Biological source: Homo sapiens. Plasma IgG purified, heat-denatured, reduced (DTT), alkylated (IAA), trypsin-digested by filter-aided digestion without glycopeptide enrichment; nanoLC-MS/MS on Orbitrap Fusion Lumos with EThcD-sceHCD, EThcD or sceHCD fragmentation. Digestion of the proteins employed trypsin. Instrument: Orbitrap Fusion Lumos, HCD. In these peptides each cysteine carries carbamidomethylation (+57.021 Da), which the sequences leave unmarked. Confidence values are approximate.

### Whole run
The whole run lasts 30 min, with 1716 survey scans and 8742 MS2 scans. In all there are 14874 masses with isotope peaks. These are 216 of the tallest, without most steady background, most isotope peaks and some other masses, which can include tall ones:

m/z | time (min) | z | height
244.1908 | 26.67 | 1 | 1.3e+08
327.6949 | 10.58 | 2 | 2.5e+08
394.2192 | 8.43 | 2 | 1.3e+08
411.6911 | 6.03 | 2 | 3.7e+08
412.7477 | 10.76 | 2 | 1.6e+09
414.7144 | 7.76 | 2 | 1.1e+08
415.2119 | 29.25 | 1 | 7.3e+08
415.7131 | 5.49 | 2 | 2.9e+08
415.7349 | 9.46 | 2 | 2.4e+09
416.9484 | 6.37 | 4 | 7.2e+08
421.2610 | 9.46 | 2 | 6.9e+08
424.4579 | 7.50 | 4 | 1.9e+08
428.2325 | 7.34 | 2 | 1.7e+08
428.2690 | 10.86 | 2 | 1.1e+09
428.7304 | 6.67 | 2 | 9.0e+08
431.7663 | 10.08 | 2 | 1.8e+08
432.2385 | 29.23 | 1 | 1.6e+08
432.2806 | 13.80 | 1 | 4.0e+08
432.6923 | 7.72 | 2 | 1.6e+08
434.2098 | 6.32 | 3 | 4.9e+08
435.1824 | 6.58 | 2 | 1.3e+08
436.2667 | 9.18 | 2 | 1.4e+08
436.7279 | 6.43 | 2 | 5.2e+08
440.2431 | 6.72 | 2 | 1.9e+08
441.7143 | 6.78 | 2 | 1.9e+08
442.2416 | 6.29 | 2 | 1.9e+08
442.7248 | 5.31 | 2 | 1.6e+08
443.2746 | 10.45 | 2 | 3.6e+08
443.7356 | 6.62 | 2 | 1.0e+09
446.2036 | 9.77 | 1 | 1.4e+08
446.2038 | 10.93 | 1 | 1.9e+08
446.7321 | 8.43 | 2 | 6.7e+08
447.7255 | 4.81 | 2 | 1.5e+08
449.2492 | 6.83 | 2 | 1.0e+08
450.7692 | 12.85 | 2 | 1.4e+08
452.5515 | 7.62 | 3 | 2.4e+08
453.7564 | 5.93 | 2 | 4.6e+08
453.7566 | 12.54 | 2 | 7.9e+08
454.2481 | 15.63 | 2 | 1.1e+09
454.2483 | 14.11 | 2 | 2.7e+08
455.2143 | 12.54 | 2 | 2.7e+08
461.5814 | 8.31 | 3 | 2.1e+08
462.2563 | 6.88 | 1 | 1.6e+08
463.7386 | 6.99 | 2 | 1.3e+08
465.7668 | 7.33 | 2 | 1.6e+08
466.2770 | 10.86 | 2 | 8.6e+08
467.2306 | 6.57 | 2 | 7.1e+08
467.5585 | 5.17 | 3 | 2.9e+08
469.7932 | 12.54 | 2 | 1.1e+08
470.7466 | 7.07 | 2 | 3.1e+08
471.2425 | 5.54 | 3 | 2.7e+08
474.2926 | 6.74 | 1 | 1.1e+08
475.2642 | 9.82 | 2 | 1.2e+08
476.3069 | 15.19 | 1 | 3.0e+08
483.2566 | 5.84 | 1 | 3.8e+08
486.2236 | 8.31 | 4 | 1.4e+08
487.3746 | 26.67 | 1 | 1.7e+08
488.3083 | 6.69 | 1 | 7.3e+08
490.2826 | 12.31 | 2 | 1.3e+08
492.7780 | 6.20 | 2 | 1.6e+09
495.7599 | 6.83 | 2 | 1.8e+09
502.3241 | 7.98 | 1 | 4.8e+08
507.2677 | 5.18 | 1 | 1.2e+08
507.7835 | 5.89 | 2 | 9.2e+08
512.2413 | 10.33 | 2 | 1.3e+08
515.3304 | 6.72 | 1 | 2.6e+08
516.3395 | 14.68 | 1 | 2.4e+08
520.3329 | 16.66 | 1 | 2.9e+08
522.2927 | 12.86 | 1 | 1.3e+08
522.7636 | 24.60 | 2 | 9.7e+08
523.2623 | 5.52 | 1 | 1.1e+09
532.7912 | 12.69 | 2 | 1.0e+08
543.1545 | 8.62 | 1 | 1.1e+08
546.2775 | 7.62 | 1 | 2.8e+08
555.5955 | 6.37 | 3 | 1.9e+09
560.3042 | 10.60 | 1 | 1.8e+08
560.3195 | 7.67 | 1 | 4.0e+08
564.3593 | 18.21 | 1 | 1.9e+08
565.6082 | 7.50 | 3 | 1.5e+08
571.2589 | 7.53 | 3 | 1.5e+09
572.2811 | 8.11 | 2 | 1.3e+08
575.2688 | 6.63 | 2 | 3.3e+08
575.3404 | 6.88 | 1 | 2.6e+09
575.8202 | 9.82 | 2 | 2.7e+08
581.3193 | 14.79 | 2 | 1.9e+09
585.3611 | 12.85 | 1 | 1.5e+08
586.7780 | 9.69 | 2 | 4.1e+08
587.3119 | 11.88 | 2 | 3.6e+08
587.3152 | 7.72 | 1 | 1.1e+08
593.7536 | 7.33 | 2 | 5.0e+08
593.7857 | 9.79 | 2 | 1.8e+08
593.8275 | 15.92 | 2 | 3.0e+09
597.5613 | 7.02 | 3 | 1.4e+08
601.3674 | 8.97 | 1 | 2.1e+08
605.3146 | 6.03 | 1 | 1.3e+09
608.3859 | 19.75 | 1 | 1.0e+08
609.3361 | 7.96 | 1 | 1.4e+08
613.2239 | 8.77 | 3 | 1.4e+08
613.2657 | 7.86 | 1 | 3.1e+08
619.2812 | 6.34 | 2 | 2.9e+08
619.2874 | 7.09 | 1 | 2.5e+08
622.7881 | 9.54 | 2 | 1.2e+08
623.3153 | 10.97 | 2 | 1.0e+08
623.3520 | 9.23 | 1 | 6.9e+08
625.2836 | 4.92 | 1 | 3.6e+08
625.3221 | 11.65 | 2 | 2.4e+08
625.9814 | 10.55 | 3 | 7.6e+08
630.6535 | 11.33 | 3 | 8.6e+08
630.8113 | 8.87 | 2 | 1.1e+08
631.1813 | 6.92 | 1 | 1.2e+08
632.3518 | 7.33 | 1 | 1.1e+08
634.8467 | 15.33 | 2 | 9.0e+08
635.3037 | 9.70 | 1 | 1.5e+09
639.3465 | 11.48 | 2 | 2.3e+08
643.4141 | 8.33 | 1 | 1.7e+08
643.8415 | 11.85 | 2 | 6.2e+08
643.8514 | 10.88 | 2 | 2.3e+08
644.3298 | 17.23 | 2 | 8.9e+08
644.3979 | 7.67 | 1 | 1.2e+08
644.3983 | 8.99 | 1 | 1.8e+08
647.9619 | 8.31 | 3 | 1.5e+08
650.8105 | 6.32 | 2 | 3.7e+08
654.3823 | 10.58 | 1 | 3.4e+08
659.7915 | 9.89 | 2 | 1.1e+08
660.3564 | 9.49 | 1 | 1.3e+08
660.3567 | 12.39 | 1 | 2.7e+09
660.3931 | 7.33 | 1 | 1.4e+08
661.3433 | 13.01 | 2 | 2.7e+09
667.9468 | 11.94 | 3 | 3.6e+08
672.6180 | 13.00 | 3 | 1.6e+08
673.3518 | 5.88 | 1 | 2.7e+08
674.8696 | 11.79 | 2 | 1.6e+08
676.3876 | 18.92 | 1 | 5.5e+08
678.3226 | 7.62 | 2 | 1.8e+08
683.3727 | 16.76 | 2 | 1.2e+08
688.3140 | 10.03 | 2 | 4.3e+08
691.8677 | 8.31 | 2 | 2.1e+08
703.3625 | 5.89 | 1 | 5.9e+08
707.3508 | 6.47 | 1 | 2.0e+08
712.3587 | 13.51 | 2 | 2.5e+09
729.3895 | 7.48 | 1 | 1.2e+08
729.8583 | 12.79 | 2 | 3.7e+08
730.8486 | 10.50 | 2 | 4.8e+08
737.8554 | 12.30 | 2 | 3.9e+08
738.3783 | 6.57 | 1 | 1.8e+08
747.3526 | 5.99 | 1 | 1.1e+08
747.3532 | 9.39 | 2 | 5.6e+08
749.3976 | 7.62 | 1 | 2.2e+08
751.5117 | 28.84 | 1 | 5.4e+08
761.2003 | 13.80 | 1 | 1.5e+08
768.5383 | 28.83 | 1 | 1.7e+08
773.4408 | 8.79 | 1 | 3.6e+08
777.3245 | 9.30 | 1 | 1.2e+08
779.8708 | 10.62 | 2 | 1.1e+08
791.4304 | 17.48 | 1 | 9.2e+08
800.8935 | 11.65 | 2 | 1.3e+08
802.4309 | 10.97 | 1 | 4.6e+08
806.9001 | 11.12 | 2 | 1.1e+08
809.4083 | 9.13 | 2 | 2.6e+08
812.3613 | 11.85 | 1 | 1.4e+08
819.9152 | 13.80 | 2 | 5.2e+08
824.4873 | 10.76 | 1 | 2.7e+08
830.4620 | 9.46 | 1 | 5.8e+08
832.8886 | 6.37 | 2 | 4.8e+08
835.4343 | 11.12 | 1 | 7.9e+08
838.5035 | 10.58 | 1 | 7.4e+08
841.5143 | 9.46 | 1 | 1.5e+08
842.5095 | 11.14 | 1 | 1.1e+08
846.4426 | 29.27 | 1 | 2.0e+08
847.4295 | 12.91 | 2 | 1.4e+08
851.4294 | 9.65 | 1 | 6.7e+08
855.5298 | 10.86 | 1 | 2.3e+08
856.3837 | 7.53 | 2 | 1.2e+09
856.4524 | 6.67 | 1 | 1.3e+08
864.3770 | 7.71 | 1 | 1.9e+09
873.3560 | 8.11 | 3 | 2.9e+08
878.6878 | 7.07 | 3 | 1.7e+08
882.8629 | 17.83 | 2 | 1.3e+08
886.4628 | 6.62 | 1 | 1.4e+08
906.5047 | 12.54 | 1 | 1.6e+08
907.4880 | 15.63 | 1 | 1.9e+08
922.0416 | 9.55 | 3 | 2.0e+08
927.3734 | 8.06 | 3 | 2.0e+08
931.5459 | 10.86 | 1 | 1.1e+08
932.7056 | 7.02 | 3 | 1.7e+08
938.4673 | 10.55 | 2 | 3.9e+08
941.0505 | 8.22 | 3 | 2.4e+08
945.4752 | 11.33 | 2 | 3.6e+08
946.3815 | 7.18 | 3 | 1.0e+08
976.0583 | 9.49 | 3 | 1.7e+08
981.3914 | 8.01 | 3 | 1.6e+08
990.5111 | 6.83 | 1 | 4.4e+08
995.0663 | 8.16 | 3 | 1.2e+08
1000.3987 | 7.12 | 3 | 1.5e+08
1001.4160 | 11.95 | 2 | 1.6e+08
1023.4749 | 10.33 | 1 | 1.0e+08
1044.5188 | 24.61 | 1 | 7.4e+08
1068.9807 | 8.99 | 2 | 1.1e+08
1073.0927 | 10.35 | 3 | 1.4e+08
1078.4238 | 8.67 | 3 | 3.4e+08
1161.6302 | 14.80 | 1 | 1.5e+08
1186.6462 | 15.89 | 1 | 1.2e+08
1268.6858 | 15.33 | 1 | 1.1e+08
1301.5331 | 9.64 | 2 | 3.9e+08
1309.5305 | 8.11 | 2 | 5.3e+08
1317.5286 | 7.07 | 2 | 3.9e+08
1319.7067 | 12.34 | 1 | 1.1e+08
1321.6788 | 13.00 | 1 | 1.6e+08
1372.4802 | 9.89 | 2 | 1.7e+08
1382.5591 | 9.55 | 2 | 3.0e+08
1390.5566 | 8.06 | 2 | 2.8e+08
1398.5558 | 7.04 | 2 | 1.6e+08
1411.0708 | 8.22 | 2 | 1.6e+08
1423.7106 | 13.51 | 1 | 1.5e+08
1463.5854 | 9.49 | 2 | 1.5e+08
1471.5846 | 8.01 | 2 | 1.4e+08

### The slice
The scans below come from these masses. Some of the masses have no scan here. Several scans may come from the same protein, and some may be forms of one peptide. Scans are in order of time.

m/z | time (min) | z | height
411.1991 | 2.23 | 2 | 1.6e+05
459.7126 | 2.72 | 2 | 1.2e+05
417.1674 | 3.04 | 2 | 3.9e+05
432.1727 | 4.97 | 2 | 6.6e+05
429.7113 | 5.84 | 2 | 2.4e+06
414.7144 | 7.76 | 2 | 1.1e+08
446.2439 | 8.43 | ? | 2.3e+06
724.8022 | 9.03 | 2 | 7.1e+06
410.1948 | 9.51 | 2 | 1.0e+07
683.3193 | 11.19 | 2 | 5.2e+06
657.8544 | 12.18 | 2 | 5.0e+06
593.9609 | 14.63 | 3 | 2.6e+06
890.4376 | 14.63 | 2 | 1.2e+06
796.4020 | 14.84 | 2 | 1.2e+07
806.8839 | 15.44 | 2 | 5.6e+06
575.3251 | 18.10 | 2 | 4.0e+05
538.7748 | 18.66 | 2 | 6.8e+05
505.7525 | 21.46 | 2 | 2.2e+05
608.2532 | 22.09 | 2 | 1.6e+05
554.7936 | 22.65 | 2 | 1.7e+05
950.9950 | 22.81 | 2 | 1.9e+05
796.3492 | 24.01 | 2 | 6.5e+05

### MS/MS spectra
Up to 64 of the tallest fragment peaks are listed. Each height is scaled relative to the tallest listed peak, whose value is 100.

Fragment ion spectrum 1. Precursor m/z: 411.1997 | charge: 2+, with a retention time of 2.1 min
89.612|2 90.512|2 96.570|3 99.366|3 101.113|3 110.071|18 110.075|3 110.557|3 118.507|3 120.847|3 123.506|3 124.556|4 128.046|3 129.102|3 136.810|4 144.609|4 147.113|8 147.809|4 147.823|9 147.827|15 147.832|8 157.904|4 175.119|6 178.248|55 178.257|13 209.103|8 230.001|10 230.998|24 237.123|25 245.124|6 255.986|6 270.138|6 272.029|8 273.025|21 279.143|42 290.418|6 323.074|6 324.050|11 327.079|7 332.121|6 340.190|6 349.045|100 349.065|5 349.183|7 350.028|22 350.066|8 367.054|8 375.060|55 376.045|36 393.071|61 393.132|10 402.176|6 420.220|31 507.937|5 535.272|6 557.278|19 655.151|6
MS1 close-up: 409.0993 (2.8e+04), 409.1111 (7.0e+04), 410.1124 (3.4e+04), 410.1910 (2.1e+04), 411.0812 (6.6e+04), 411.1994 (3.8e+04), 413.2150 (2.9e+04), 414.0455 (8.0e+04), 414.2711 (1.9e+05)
Best candidate: TYHASSR
Est. probability: 95%
From: Complement C1q subcomponent subunit B (C1QB, P02746)
Fragment annotation: 110.071 (immonium H), 175.119 (y1+), 237.123 (a2+), 245.124 (y2-NH3+), 270.138 (y5-H2O++), 279.143 (y5++), 349.183 (y3+), 402.176 (b3+), 420.220 (y4+), 557.278 (y5+)

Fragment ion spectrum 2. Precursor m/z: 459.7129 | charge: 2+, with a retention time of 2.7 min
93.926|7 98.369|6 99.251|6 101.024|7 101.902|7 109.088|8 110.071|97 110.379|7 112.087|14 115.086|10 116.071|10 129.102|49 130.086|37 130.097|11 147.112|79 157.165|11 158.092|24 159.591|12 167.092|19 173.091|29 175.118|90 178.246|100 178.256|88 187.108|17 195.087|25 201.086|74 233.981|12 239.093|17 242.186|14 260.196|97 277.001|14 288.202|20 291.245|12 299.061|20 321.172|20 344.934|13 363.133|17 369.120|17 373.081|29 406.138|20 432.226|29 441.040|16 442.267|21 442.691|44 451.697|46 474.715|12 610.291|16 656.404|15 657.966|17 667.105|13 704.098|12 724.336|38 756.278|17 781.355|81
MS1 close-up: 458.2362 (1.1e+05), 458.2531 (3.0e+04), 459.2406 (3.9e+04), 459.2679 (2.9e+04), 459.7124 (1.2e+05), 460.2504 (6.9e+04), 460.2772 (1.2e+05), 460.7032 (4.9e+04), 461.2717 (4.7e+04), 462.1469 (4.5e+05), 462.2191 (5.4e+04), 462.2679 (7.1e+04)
Best candidate: HGNGQSYR
Est. probability: 98%
From: Apolipoprotein(a) (LPA, P08519)
Fragment annotation: 110.071 (immonium H), 112.087 (immonium R-NH3), 158.092 (y1-NH3+), 167.092 (a2+), 175.118 (y1+), 195.087 (b2+), 239.093 (b5-NH3++), 610.291 (y5+), 724.336 (y6+), 781.355 (y7+)

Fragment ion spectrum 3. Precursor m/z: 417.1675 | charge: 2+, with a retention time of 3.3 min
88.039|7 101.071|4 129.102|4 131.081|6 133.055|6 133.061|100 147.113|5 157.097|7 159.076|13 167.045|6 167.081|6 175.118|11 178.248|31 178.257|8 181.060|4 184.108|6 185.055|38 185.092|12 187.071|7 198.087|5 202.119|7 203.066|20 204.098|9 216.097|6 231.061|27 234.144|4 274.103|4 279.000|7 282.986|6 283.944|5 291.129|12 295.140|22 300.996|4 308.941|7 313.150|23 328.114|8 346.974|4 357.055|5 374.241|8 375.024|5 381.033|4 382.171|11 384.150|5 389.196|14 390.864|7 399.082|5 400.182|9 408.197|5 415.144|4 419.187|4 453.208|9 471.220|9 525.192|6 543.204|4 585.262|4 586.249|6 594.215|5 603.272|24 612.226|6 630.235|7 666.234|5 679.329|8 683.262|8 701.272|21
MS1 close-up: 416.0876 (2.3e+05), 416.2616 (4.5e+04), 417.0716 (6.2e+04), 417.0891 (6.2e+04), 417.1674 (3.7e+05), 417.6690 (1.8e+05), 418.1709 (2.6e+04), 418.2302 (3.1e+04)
Best candidate: DDPSQSAN
Est. probability: 99%
From: Immunoglobulin G-binding protein A (spa, P38507, Staphylococcus aureus), a common contaminant
Fragment annotation: 88.039 (a1+), 101.071 (immonium Q), 131.081 (int. SA-CO), 133.061 (y1+), 157.097 (int. PS-CO), 159.076 (int. SA), 167.081 (int. PS-H2O), 185.092 (int. PS), 187.071 (y2-NH3+), 198.087 (int. SQ-H2O), 203.066 (a2+), 204.098 (y2+), 216.097 (int. SQ), 231.061 (b2+), 274.103 (y3-NH3+), 291.129 (y3+), 295.140 (int. PSQ-H2O), 313.150 (int. PSQ), 328.114 (b3+), 400.182 (int. PSQS), 415.144 (b4+), 419.187 (y4+), 471.220 (int. PSQSA), 525.192 (b5-H2O+), 543.204 (b5+), 585.262 (y6-H2O+), 586.249 (y6-NH3+), 603.272 (y6+), 612.226 (b6-H2O+), 630.235 (b6+), 683.262 (b7-H2O+), 701.272 (b7+)

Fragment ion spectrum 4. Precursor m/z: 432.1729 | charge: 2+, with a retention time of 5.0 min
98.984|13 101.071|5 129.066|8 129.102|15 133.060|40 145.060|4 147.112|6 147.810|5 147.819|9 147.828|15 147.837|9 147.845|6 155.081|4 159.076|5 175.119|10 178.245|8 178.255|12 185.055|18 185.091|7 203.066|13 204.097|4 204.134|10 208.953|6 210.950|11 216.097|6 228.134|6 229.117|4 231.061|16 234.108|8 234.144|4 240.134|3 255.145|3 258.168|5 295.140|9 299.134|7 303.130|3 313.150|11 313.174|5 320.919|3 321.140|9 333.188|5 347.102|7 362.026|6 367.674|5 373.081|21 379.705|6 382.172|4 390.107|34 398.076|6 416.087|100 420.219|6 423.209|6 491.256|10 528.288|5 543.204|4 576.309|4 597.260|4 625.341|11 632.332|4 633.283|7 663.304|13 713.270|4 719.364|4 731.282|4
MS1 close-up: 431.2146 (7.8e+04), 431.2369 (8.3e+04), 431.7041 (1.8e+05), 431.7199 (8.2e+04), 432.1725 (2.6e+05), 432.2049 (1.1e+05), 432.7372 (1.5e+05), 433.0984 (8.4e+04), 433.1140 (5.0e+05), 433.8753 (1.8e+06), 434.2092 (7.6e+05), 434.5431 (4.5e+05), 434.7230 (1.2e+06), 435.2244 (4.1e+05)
Best candidate: DDPSQSTN
Est. probability: 95%
From: Immunoglobulin G-binding protein A (spa, P38507, Staphylococcus aureus), a common contaminant
Fragment annotation: 101.071 (immonium Q), 133.060 (y1+), 203.066 (a2+), 216.097 (y2-H2O+), 231.061 (b2+), 234.108 (y2+), 303.130 (y3-H2O+), 321.140 (y3+), 543.204 (b5+), 633.283 (y6+), 713.270 (b7-H2O+), 731.282 (b7+)

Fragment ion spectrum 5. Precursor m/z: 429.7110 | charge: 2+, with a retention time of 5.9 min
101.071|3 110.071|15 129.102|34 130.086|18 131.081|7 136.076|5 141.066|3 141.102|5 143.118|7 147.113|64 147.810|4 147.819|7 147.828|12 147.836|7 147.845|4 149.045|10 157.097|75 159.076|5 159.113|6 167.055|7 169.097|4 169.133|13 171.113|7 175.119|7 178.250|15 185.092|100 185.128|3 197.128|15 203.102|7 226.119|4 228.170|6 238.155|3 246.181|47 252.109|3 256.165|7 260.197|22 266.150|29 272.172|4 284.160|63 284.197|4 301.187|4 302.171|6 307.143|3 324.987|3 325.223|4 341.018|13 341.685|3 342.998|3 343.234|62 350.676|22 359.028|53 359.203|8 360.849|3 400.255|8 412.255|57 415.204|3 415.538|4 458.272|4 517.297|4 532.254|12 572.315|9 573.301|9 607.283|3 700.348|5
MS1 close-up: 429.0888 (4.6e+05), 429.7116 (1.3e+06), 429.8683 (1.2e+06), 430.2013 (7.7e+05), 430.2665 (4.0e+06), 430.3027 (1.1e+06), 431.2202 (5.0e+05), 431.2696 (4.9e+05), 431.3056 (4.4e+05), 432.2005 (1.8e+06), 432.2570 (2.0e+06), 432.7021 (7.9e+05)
Best candidate: SAPAPQCK
Est. probability: 40%
Close rivals: something else (confidence 60%)
From: C4b-binding protein alpha chain (C4BPA, P04003), if the peptide is right
Fragment annotation: 101.071 (immonium Q), 129.102 (y1-H2O+), 130.086 (y1-NH3+), 131.081 (a2+), 141.066 (b2-H2O+), 147.113 (y1+), 159.076 (b2+), 307.143 (y2+), 350.676 (y6++), 532.254 (y4+), 700.348 (y6+)

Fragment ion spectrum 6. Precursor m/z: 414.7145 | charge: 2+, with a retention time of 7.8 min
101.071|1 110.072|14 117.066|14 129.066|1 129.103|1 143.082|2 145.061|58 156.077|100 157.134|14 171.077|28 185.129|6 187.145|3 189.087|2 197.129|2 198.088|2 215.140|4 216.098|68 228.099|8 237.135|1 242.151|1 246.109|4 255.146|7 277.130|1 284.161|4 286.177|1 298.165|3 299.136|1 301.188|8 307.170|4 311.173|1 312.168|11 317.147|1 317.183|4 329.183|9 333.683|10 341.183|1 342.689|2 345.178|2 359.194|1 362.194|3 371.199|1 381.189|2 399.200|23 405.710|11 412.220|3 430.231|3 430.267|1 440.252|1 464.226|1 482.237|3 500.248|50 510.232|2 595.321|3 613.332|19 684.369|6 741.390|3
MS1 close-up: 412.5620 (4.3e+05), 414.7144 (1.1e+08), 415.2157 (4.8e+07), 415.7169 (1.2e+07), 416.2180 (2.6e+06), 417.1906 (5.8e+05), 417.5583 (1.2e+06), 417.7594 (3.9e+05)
Best candidate: not identified

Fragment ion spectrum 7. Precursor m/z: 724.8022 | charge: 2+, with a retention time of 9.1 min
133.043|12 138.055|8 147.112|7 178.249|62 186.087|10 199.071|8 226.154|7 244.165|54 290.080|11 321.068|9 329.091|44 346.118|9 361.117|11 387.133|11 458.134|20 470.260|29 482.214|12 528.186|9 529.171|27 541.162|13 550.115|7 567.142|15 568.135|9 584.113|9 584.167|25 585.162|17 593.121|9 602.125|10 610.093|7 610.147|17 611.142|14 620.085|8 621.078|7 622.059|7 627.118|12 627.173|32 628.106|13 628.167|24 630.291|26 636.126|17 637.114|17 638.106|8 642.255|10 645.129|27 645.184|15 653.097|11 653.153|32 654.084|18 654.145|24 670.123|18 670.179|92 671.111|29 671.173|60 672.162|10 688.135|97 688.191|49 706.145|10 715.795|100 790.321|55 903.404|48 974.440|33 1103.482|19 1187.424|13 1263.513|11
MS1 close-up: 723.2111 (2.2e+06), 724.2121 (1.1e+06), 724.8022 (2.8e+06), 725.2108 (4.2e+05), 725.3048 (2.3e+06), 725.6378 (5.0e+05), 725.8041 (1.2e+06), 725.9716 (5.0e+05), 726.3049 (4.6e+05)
Best candidate: QGCEALCCPEPK
Est. probability: 99%
From: C4b-binding protein alpha chain (C4BPA, P04003)
Fragment annotation: 133.043 (immonium C(cam)), 147.112 (y1+), 186.087 (b2+), 226.154 (y2-H2O+), 244.165 (y2+), 329.091 (b3-NH3+), 346.118 (b3+), 361.117 (int. CEA), 387.133 (int. CPE), 458.134 (b4-NH3+), 470.260 (y4+), 528.186 (b5-H2O+), 529.171 (b5-NH3+), 630.291 (y5+), 642.255 (b6-NH3+), 715.795 (precursor-H2O++), 790.321 (y6+), 903.404 (y7+), 974.440 (y8+), 1103.482 (y9+), 1187.424 (b10-H2O+), 1263.513 (y10+)

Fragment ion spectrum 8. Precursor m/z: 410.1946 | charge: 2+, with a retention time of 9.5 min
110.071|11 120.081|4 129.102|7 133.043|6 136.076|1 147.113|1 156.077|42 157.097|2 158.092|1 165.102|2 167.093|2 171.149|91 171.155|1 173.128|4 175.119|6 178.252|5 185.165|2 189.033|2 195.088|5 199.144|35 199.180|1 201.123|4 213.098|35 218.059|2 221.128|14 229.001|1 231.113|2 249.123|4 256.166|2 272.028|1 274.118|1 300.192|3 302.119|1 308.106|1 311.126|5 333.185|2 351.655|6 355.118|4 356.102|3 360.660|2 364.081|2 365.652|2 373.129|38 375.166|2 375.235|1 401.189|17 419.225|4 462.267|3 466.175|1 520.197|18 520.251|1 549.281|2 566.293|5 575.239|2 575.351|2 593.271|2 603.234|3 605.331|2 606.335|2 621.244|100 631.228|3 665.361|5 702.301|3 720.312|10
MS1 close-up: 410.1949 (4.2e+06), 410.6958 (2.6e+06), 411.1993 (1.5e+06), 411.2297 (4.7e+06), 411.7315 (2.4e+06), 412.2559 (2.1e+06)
Best candidate: VVTFCGH
Est. probability: 99%
From: Complement C1q subcomponent subunit C (C1QC, P02747)
Fragment annotation: 110.071 (immonium H), 120.081 (immonium F), 133.043 (immonium C(cam)), 156.077 (y1+), 171.149 (a2+), 173.128 (int. VT-CO), 195.088 (y2-H2O+), 199.144 (b2+), 201.123 (int. VT), 213.098 (y2+), 218.059 (int. CG), 221.128 (int. TF-CO), 231.113 (int. TF-H2O), 249.123 (int. TF), 300.192 (b3+), 302.119 (y5-H2O++), 308.106 (int. FC), 311.126 (y5++), 351.655 (y6-H2O++), 355.118 (y3-H2O+), 360.660 (y6++), 373.129 (y3+), 401.189 (precursor-H2O++), 466.175 (int. TFCG), 520.197 (y4+), 603.234 (y5-H2O+), 621.244 (y5+), 702.301 (y6-H2O+), 720.312 (y6+)

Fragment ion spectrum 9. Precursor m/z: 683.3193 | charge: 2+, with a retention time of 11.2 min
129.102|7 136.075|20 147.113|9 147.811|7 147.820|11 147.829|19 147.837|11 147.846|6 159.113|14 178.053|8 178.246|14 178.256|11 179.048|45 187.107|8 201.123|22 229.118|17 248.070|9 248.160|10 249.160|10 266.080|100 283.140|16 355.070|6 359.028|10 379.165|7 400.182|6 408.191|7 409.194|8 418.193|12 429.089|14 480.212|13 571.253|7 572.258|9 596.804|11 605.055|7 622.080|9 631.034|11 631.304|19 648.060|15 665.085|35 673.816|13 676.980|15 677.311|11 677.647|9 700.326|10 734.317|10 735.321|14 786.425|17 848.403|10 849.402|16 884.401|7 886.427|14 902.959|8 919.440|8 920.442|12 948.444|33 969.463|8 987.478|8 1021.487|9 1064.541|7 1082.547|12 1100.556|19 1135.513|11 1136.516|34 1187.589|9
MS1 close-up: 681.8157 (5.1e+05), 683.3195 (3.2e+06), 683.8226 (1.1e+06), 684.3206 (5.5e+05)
Best candidate: SVSGSPGQSVTISC
Est. probability: 99%
From: Immunoglobulin lambda variable 2-11 (IGLV2-11, P01706) (or a close relative)
Fragment annotation: 159.113 (a2+), 179.048 (y1+), 187.107 (b2+), 248.070 (y2-H2O+), 266.080 (y2+), 283.140 (int. PGQ), 379.165 (y3+), 400.182 (b5-H2O+), 418.193 (b5+), 480.212 (y4+), 700.326 (b8+), 886.427 (b10+), 948.444 (y9+), 969.463 (b11-H2O+), 987.478 (b11+), 1082.547 (b12-H2O+), 1100.556 (b12+), 1187.589 (b13+)

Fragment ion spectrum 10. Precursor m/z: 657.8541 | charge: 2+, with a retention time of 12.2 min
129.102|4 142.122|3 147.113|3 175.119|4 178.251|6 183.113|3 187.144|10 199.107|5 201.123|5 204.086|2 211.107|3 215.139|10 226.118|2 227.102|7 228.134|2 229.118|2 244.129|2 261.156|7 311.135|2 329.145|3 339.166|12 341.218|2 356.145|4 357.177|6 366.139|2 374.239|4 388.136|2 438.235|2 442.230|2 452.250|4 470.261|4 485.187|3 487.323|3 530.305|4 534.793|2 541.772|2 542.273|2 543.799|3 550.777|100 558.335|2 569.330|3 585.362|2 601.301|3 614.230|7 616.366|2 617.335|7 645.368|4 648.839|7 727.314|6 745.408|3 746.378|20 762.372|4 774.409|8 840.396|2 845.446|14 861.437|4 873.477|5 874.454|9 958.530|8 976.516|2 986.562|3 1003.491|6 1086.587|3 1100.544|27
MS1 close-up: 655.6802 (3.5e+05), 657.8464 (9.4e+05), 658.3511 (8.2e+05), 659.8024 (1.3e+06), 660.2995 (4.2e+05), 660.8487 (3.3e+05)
Best candidate: IDQNVEE[Methyl]LKGR
Est. probability: 30%
Close rivals: IDQNVE[Methyl]ELKGR (confidence 5%); something else (confidence 65%)
The doubt is over which residue is modified.
From: Apolipoprotein A-IV (APOA4, P06727), if the peptide is right
Fragment annotation under the best match: 175.119 (y1+), 201.123 (a2+), 211.107 (b2-H2O+), 229.118 (b2+), 339.166 (b3-H2O+), 357.177 (b3+), 534.793 (y9-H2O++), 543.799 (y9++), 958.530 (y8+), 1086.587 (y9+)

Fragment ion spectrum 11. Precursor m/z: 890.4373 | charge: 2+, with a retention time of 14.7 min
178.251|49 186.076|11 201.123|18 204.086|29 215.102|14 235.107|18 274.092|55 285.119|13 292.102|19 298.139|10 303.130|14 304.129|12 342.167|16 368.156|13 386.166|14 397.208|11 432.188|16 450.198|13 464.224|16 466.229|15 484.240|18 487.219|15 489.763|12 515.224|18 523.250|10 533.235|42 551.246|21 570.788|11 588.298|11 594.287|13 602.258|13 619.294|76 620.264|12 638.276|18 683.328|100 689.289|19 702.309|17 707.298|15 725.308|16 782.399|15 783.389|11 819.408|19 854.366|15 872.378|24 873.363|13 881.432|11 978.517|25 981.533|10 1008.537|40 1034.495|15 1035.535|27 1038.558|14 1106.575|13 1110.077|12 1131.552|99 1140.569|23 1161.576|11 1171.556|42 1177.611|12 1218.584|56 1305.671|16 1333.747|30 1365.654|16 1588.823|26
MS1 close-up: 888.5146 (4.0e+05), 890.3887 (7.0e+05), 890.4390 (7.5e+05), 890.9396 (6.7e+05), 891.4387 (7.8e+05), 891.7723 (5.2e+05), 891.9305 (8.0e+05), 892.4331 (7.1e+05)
Best candidate: VDLSFSPSQSLPASHAH
Est. probability: 90%
From: Alpha-2-macroglobulin (A2M, P01023)
Fragment annotation: 215.102 (b2+), 285.119 (int. SQS-H2O), 303.130 (int. SQS), 397.208 (b4-H2O+), 464.224 (int. PASHA), 619.294 (y6+), 683.328 (y13++), 783.389 (y15++), 819.408 (y8+), 881.432 (precursor-H2O++), 1034.495 (y10+), 1131.552 (y11+), 1161.576 (b11+), 1218.584 (y12+), 1365.654 (y13+)

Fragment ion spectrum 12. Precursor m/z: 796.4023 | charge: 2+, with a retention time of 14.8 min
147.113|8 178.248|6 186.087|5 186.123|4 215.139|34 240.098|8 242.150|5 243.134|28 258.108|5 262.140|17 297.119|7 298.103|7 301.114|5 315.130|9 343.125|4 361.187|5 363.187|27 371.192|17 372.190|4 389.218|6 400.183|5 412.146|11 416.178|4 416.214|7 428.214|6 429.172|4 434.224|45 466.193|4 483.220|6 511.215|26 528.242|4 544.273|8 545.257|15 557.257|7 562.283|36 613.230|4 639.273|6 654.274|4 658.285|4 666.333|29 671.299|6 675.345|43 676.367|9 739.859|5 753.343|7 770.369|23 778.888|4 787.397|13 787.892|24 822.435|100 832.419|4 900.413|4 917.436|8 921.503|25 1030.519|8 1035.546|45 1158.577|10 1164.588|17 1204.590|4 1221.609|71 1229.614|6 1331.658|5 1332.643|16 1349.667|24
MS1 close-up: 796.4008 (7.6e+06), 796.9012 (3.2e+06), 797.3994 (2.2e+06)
Best candidate: LEQGENVFLQATDK
Est. probability: 99%
From: Complement C1q subcomponent subunit B (C1QB, P02746)
Fragment annotation: 147.113 (y1+), 186.087 (int. QG), 215.139 (a2+), 240.098 (int. EQ-H2O), 242.150 (int. LQ), 243.134 (b2+), 258.108 (int. EQ), 262.140 (y2+), 297.119 (int. EQG-H2O), 301.114 (int. GEN), 315.130 (int. EQG), 361.187 (int. NVF), 363.187 (y3+), 371.192 (b3+), 389.218 (int. FLQ), 400.183 (int. GENV), 416.178 (int. QATD), 416.214 (y4-H2O+), 428.214 (b4+), 429.172 (int. QGEN), 434.224 (y4+), 544.273 (y5-H2O+), 545.257 (y5-NH3+), 557.257 (b5+), 562.283 (y5+), 654.274 (b6-NH3+), 666.333 (y12-H2O++), 671.299 (b6+), 675.345 (y12++), 739.859 (y13++), 753.343 (b7-NH3+), 770.369 (b7+), 787.397 (precursor-H2O++), 787.892 (precursor-NH3++), 822.435 (y7+), 900.413 (b8-NH3+), 917.436 (b8+), 921.503 (y8+), 1030.519 (b9+), 1035.546 (y9+), 1158.577 (b10+), 1164.588 (y10+), 1204.590 (y11-NH3+), 1221.609 (y11+), 1229.614 (b11+), 1331.658 (y12-H2O+), 1332.643 (y12-NH3+), 1349.667 (y12+)

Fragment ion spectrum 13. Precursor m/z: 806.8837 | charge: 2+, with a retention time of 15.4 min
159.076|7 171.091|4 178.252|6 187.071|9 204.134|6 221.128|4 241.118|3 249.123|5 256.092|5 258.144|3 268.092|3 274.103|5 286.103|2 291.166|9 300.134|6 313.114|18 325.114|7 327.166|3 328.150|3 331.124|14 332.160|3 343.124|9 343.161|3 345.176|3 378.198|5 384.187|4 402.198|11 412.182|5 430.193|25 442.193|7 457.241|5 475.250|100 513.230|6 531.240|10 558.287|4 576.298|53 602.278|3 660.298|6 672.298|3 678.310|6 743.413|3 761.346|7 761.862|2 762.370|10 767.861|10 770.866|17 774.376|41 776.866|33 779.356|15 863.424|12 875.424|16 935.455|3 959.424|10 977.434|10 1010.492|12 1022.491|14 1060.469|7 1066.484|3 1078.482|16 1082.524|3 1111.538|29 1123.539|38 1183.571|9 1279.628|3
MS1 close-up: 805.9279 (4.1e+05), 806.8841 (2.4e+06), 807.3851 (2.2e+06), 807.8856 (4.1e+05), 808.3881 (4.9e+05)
Best candidate: unassigned

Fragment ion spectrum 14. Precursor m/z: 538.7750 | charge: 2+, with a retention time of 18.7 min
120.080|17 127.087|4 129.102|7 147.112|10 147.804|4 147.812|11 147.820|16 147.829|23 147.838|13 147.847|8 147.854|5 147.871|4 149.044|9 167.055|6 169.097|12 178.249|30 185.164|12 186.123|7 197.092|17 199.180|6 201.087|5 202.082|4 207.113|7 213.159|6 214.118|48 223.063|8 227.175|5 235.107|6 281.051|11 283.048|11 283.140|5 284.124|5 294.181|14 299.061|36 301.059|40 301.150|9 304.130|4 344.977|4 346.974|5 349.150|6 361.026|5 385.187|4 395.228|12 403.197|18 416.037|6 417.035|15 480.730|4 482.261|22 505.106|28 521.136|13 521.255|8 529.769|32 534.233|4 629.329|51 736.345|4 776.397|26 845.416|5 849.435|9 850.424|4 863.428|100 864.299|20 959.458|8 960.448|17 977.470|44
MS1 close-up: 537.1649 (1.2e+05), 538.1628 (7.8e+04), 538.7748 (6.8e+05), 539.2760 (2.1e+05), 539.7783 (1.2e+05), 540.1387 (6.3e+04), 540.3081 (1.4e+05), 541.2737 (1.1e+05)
Best candidate: VNSFFSTFK
Est. probability: 99%
From: Apolipoprotein A-IV (APOA4, P06727)
Fragment annotation: 120.080 (immonium F), 129.102 (y1-H2O+), 147.112 (y1+), 186.123 (a2+), 197.092 (b2-NH3+), 202.082 (int. NS), 207.113 (int. SF-CO), 214.118 (b2+), 235.107 (int. SF), 283.140 (b3-H2O+), 284.124 (b3-NH3+), 294.181 (y2+), 301.150 (b3+), 349.150 (int. NSF), 395.228 (y3+), 480.730 (y8-NH3++), 482.261 (y4+), 529.769 (precursor-H2O++), 629.329 (y5+), 776.397 (y6+), 845.416 (y7-H2O+), 863.428 (y7+), 959.458 (y8-H2O+), 960.448 (y8-NH3+), 977.470 (y8+)

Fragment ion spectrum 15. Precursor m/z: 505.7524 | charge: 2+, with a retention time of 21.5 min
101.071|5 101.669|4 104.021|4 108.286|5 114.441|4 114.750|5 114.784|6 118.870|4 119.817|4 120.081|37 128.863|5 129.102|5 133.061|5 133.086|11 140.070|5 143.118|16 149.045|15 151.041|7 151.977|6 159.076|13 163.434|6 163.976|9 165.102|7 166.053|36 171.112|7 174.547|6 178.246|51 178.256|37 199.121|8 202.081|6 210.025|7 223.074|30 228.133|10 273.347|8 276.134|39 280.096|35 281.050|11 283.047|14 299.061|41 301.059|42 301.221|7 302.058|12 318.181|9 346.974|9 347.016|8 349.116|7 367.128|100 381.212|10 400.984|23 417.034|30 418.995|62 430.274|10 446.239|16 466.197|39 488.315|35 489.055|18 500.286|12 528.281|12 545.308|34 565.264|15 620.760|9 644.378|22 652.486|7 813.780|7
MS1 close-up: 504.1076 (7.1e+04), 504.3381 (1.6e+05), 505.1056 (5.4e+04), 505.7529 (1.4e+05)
Best candidate: GLFQVVSGGM[Oxidation]
Est. probability: 99%
From: Complement C1q subcomponent subunit A (C1QA, P02745)
Fragment annotation: 101.071 (immonium Q), 120.081 (immonium F), 143.118 (a2+), 159.076 (y2-CH4SO+), 166.053 (y1+), 171.112 (b2+), 202.081 (int. SGG), 223.074 (y2+), 280.096 (y3+), 318.181 (b3+), 349.116 (y4-H2O+), 367.128 (y4+), 446.239 (b4+), 466.197 (y5+), 528.281 (b5-NH3+), 545.308 (b5+), 565.264 (y6+), 644.378 (b6+)

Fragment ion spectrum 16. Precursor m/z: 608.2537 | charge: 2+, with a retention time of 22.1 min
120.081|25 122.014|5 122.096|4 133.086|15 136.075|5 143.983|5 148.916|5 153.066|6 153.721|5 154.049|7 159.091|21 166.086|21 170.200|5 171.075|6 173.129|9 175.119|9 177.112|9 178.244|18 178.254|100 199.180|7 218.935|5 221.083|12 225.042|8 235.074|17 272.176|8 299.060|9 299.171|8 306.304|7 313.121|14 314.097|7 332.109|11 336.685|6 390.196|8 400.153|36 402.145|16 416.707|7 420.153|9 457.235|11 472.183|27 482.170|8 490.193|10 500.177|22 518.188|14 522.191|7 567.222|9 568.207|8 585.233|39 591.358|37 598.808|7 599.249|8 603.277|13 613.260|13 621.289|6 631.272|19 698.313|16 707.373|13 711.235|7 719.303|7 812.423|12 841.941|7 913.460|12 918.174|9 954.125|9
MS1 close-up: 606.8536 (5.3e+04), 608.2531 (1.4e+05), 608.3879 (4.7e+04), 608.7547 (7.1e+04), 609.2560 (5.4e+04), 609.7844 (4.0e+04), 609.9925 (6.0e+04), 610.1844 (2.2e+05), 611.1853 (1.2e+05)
Best candidate: ESDWLGQSM[Oxidation]F
Est. probability: 99%
From: Immunoglobulin heavy constant mu (IGHM, P01871)
Fragment annotation: 120.081 (immonium F), 159.091 (immonium W), 166.086 (y1+), 299.171 (int. LGQ), 313.121 (y2+), 314.097 (b3-H2O+), 332.109 (b3+), 400.153 (y3+), 420.153 (int. GQSM[Oxidation]), 490.193 (a4+), 500.177 (b4-H2O+), 518.188 (b4+), 567.222 (y5-H2O+), 568.207 (y5-NH3+), 585.233 (y5+), 599.249 (precursor-H2O++), 603.277 (a5+), 613.260 (b5-H2O+), 631.272 (b5+), 698.313 (y6+)

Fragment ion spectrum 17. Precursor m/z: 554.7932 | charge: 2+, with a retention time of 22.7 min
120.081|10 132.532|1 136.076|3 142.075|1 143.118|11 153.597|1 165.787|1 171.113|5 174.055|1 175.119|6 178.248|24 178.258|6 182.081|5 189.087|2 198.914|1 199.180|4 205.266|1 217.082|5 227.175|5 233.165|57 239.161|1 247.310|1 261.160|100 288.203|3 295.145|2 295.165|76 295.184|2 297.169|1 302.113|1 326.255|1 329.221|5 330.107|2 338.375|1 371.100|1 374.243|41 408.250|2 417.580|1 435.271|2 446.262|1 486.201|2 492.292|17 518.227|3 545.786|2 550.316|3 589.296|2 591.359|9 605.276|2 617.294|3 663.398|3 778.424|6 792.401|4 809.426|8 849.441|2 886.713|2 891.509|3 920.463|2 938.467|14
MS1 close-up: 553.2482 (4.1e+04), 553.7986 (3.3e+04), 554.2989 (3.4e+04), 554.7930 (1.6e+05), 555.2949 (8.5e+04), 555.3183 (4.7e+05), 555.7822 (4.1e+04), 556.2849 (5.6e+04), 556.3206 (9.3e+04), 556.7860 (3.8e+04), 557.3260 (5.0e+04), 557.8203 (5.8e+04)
Best candidate: GLEW[Dioxidation]VGFIR
Est. probability: 90%
From: Immunoglobulin heavy variable 3-49 (IGHV3-49, A0A0A0MS15)
Fragment annotation: 120.081 (immonium F), 143.118 (a2+), 171.113 (b2+), 175.119 (y1+), 288.203 (y2+), 435.271 (y3+), 492.292 (y4+), 518.227 (b4+), 545.786 (precursor-H2O++), 589.296 (a5+), 591.359 (y5+), 617.294 (b5+), 792.401 (y6-NH3+), 809.426 (y6+), 920.463 (y7-H2O+), 938.467 (y7+)

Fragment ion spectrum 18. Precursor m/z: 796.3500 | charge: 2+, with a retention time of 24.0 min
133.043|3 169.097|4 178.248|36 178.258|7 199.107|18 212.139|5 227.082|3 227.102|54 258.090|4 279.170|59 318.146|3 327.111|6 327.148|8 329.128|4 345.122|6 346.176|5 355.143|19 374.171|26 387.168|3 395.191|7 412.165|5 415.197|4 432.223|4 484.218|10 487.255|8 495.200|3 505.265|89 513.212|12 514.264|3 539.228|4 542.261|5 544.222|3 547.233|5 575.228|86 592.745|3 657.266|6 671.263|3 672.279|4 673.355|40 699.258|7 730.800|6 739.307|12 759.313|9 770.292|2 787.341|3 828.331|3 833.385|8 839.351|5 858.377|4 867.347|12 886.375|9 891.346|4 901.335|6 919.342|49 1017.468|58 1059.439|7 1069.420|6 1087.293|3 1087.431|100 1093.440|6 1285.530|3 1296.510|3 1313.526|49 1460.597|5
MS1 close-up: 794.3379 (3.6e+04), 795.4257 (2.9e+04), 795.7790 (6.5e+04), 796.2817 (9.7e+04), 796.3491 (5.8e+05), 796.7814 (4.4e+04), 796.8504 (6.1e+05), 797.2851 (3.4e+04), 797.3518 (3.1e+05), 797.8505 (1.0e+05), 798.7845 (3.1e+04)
Best candidate: YGPPCPSCPAPEFL
Est. probability: 99%
From: Immunoglobulin heavy constant gamma 4 (IGHG4, P01861)
Fragment annotation: 133.043 (immonium C(cam)), 169.097 (int. PA), 199.107 (int. PE-CO), 227.102 (int. PE), 258.090 (int. PC), 279.170 (y2+), 318.146 (b3+), 327.111 (int. CPS-H2O), 329.128 (int. CPA), 345.122 (int. CPS), 355.143 (int. PPC), 374.171 (int. PEF), 395.191 (int. PAPE), 412.165 (int. GPPC), 415.197 (b4+), 487.255 (y4-H2O+), 505.265 (y4+), 513.212 (int. PSCPA), 539.228 (int. PPCPS), 542.261 (int. PAPEF), 547.233 (a5+), 575.228 (b5+), 672.279 (b6+), 673.355 (y6+), 699.258 (int. PPCPSC), 759.313 (b7+), 787.341 (precursor-H2O++), 833.385 (y7+), 891.346 (a8+), 901.335 (b8-H2O+), 919.342 (b8+), 1017.468 (y9+), 1059.439 (a10+), 1069.420 (b10-H2O+), 1087.431 (b10+), 1285.530 (a12+), 1313.526 (b12+), 1460.597 (b13+)

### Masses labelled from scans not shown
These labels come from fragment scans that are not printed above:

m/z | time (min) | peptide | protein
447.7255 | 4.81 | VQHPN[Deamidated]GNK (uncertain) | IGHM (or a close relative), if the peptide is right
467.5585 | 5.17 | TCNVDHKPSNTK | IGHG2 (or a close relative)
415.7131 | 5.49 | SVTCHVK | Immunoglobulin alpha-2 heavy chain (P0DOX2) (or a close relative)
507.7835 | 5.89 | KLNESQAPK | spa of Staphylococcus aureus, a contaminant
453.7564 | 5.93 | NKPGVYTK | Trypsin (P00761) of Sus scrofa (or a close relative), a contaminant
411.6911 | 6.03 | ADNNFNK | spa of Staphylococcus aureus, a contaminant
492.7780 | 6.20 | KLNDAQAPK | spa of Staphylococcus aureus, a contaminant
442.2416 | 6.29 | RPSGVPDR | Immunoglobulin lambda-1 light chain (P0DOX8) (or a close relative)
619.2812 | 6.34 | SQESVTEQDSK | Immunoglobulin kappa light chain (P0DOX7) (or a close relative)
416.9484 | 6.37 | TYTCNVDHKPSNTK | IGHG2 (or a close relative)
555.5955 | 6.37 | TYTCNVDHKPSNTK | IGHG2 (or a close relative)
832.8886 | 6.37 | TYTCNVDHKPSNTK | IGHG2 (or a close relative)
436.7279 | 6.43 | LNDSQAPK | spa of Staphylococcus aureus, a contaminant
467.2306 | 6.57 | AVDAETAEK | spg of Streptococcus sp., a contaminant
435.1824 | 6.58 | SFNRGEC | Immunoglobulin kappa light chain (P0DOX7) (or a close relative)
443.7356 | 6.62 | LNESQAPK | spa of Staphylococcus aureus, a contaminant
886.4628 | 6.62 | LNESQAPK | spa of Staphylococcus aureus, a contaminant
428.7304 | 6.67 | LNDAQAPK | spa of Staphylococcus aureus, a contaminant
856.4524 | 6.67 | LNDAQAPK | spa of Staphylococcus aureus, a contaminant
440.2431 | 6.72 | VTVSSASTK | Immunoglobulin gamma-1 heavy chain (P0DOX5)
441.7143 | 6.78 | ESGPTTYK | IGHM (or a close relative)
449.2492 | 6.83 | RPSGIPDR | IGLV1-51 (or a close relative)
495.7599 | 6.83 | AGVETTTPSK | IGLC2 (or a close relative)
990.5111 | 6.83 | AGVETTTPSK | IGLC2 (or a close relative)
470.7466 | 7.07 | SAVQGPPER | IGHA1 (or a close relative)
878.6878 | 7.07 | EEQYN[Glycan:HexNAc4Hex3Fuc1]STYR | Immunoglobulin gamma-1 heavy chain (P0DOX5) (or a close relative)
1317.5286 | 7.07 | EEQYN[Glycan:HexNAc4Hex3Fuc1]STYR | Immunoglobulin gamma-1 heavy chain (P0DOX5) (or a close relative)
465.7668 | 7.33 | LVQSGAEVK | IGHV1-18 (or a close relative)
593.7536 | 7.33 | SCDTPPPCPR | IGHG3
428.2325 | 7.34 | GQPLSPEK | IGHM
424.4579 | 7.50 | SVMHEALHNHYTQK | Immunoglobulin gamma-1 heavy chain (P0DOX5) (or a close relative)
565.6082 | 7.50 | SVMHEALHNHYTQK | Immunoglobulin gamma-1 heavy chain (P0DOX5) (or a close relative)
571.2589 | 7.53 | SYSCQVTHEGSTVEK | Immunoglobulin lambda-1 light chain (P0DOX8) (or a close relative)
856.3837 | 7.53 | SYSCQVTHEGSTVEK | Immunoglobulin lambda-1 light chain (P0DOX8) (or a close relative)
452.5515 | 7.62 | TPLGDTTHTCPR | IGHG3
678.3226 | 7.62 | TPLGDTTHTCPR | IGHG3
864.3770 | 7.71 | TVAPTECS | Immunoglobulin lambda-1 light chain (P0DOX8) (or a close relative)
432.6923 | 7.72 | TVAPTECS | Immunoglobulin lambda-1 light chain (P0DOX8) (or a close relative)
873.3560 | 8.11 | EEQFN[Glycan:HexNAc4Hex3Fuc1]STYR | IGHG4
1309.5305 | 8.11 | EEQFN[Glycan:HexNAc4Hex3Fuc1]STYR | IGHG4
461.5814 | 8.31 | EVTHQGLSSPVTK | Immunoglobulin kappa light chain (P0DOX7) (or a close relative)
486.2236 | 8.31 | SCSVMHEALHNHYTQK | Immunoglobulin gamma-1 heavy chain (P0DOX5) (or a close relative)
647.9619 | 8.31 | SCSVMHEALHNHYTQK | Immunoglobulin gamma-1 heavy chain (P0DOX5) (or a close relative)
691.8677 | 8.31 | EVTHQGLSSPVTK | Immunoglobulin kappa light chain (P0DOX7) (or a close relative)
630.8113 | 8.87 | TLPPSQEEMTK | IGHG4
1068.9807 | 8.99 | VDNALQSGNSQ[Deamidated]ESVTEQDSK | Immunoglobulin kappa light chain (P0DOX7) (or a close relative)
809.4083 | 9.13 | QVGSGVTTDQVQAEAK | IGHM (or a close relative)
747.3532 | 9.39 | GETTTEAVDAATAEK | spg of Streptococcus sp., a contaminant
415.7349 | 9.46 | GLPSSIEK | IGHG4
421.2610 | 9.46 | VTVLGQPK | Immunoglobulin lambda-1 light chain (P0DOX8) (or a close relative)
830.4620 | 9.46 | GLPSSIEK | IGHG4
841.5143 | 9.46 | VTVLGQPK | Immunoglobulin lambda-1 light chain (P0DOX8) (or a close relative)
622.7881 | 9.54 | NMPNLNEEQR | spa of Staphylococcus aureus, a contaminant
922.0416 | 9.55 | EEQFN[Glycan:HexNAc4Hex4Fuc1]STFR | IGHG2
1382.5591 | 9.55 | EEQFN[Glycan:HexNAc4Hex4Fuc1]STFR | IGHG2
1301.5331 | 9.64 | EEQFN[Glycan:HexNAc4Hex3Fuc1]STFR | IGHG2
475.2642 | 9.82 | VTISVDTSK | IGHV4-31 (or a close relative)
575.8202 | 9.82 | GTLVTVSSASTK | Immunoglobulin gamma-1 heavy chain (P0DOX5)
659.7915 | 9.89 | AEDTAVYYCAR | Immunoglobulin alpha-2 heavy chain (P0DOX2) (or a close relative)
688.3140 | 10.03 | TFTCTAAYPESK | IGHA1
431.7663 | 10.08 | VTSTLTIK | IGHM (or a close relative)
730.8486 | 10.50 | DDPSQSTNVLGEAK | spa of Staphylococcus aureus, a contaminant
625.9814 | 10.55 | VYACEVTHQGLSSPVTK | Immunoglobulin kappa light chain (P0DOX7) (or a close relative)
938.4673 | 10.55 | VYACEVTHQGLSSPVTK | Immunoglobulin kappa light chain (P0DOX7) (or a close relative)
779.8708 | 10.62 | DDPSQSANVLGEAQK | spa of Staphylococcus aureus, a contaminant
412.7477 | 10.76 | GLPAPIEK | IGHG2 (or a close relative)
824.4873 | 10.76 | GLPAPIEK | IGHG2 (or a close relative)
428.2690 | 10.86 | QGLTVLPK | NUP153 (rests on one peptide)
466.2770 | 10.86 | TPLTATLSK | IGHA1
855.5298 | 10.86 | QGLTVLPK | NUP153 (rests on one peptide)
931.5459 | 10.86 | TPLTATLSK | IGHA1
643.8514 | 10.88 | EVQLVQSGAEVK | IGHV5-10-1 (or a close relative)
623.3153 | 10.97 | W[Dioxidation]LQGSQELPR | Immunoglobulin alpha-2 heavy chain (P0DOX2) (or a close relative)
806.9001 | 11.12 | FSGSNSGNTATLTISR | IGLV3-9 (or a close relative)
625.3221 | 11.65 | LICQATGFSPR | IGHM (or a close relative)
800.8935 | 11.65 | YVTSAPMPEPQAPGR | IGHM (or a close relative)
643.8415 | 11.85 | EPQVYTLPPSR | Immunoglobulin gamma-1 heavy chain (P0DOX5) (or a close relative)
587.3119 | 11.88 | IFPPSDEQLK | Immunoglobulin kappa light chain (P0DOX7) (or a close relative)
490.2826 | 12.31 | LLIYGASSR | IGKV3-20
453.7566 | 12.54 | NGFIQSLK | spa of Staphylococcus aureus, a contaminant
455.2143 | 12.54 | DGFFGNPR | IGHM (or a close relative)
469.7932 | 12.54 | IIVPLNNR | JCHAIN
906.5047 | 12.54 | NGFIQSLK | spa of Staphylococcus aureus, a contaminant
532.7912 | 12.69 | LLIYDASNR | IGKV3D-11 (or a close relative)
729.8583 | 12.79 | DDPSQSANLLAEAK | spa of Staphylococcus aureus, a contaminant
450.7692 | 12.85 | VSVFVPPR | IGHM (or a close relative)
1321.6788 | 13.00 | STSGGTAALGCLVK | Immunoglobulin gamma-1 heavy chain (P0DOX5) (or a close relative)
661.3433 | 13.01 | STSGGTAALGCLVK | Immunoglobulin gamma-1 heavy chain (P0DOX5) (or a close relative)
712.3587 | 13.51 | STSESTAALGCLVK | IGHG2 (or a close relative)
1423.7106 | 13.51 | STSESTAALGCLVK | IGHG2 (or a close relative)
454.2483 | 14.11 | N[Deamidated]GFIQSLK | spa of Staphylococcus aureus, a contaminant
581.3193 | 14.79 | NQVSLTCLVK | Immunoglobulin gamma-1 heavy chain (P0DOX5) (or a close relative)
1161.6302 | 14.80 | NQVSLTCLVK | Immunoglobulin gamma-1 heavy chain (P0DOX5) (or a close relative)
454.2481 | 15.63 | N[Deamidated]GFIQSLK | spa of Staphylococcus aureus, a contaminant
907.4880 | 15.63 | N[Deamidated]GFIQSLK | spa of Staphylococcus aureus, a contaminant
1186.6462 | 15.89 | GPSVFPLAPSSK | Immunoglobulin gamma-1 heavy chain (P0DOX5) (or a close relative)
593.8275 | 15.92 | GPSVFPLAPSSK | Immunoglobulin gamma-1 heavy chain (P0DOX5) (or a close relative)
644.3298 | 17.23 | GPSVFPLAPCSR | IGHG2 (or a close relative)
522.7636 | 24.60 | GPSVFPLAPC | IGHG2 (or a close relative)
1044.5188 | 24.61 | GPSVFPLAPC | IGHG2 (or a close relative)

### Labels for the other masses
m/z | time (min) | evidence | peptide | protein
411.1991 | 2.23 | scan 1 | TYHASSR | C1QB
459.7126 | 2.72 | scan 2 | HGNGQSYR | LPA
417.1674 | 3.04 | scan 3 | DDPSQSAN | spa of Staphylococcus aureus, a contaminant
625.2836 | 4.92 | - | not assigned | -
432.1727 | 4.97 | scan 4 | DDPSQSTN | spa of Staphylococcus aureus, a contaminant
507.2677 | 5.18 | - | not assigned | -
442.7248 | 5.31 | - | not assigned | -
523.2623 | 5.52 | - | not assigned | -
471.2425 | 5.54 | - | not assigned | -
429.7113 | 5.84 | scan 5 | SAPAPQCK (only a guess) | C4BPA, if the peptide is right
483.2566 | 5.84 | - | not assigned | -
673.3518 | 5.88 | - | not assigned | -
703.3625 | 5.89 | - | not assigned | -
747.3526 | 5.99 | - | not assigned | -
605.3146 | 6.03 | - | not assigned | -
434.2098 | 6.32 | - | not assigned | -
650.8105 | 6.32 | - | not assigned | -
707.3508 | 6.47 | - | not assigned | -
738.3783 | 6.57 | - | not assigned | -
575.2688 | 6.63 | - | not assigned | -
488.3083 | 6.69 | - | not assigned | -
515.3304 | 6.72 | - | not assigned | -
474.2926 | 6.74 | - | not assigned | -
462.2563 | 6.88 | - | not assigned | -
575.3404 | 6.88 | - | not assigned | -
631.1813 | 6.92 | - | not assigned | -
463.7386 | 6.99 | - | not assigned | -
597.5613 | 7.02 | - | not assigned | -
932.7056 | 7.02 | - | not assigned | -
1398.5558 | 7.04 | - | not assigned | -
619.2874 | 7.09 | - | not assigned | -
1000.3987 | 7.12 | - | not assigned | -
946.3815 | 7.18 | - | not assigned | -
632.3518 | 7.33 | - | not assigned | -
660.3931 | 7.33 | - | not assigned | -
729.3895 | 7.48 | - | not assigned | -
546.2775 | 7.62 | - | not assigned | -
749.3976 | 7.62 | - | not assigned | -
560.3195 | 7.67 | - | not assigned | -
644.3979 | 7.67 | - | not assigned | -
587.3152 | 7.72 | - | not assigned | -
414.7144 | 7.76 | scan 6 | not assigned | -
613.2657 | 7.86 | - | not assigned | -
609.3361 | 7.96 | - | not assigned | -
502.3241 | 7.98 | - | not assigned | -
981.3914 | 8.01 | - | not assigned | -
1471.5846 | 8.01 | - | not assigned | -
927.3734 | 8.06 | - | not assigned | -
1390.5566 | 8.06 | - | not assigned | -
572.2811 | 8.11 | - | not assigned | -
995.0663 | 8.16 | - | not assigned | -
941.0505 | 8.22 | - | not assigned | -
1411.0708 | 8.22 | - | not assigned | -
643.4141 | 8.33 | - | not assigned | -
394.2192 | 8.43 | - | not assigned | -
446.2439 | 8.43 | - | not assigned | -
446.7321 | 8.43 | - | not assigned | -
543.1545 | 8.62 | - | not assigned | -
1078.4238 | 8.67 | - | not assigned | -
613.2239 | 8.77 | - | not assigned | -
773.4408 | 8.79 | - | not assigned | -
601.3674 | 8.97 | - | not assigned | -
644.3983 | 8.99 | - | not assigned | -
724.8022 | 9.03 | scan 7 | QGCEALCCPEPK | C4BPA
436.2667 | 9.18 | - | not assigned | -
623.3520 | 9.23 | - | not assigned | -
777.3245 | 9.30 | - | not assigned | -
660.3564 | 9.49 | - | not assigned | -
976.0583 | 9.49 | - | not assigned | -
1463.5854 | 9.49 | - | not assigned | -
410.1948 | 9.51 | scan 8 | VVTFCGH | C1QC
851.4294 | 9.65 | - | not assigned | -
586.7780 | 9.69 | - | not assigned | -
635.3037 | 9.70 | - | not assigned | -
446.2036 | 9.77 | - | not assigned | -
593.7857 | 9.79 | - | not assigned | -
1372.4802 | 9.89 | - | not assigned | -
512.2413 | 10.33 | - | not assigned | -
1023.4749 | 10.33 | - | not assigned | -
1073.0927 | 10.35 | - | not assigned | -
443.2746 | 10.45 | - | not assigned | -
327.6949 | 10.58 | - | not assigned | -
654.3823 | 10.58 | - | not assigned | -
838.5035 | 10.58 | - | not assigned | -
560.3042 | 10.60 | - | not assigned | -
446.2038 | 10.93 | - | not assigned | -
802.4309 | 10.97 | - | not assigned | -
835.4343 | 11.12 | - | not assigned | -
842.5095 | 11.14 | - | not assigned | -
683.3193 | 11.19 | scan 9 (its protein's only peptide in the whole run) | SVSGSPGQSVTISC | IGLV2-11 (or a close relative) (rests on one peptide)
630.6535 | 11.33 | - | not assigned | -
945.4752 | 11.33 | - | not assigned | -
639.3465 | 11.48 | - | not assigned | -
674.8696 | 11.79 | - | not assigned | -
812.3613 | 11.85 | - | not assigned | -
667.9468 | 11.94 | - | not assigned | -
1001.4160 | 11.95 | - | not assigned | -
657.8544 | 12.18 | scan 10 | IDQNVEE[Methyl]LKGR (only a guess) | APOA4, if the peptide is right
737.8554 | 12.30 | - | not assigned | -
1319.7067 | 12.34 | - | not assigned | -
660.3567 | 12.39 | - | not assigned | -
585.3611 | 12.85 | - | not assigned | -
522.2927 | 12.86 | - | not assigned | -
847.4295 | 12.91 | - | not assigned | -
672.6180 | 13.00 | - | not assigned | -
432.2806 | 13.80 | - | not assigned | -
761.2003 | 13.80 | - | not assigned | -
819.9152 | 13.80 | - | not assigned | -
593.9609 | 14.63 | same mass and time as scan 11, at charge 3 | VDLSFSPSQSLPASHAH | A2M
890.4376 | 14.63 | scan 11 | VDLSFSPSQSLPASHAH | A2M
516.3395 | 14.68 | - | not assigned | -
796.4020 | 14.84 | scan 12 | LEQGENVFLQATDK | C1QB
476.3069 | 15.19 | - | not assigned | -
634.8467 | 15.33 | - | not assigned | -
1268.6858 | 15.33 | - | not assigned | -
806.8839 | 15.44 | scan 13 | not assigned | -
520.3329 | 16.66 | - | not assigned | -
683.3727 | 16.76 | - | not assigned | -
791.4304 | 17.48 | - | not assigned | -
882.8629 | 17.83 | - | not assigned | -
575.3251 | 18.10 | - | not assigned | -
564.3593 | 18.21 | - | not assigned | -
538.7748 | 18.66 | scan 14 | VNSFFSTFK | APOA4
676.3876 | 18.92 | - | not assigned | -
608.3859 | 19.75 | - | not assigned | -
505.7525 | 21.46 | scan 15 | GLFQVVSGGM[Oxidation] | C1QA
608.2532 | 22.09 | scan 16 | ESDWLGQSM[Oxidation]F | IGHM
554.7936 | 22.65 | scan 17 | GLEW[Dioxidation]VGFIR | IGHV3-49
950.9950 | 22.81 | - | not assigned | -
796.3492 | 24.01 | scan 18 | YGPPCPSCPAPEFL | IGHG4
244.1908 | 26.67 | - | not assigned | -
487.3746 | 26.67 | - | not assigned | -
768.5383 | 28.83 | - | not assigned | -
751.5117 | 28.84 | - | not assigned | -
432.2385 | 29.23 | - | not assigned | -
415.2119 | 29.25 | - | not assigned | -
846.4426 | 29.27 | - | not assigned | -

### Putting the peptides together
- Scans 1 and 12: 2 peptides of Complement C1q subcomponent subunit B (C1QB, P02746). These scans cover residues 171-177 and 216-229 of its 253 residues.
- Scans 3 and 4: 2 peptides of Immunoglobulin G-binding protein A (spa, P38507, Staphylococcus aureus), a common contaminant. These scans cover residues 70-77 and 131-138 of its 508 residues.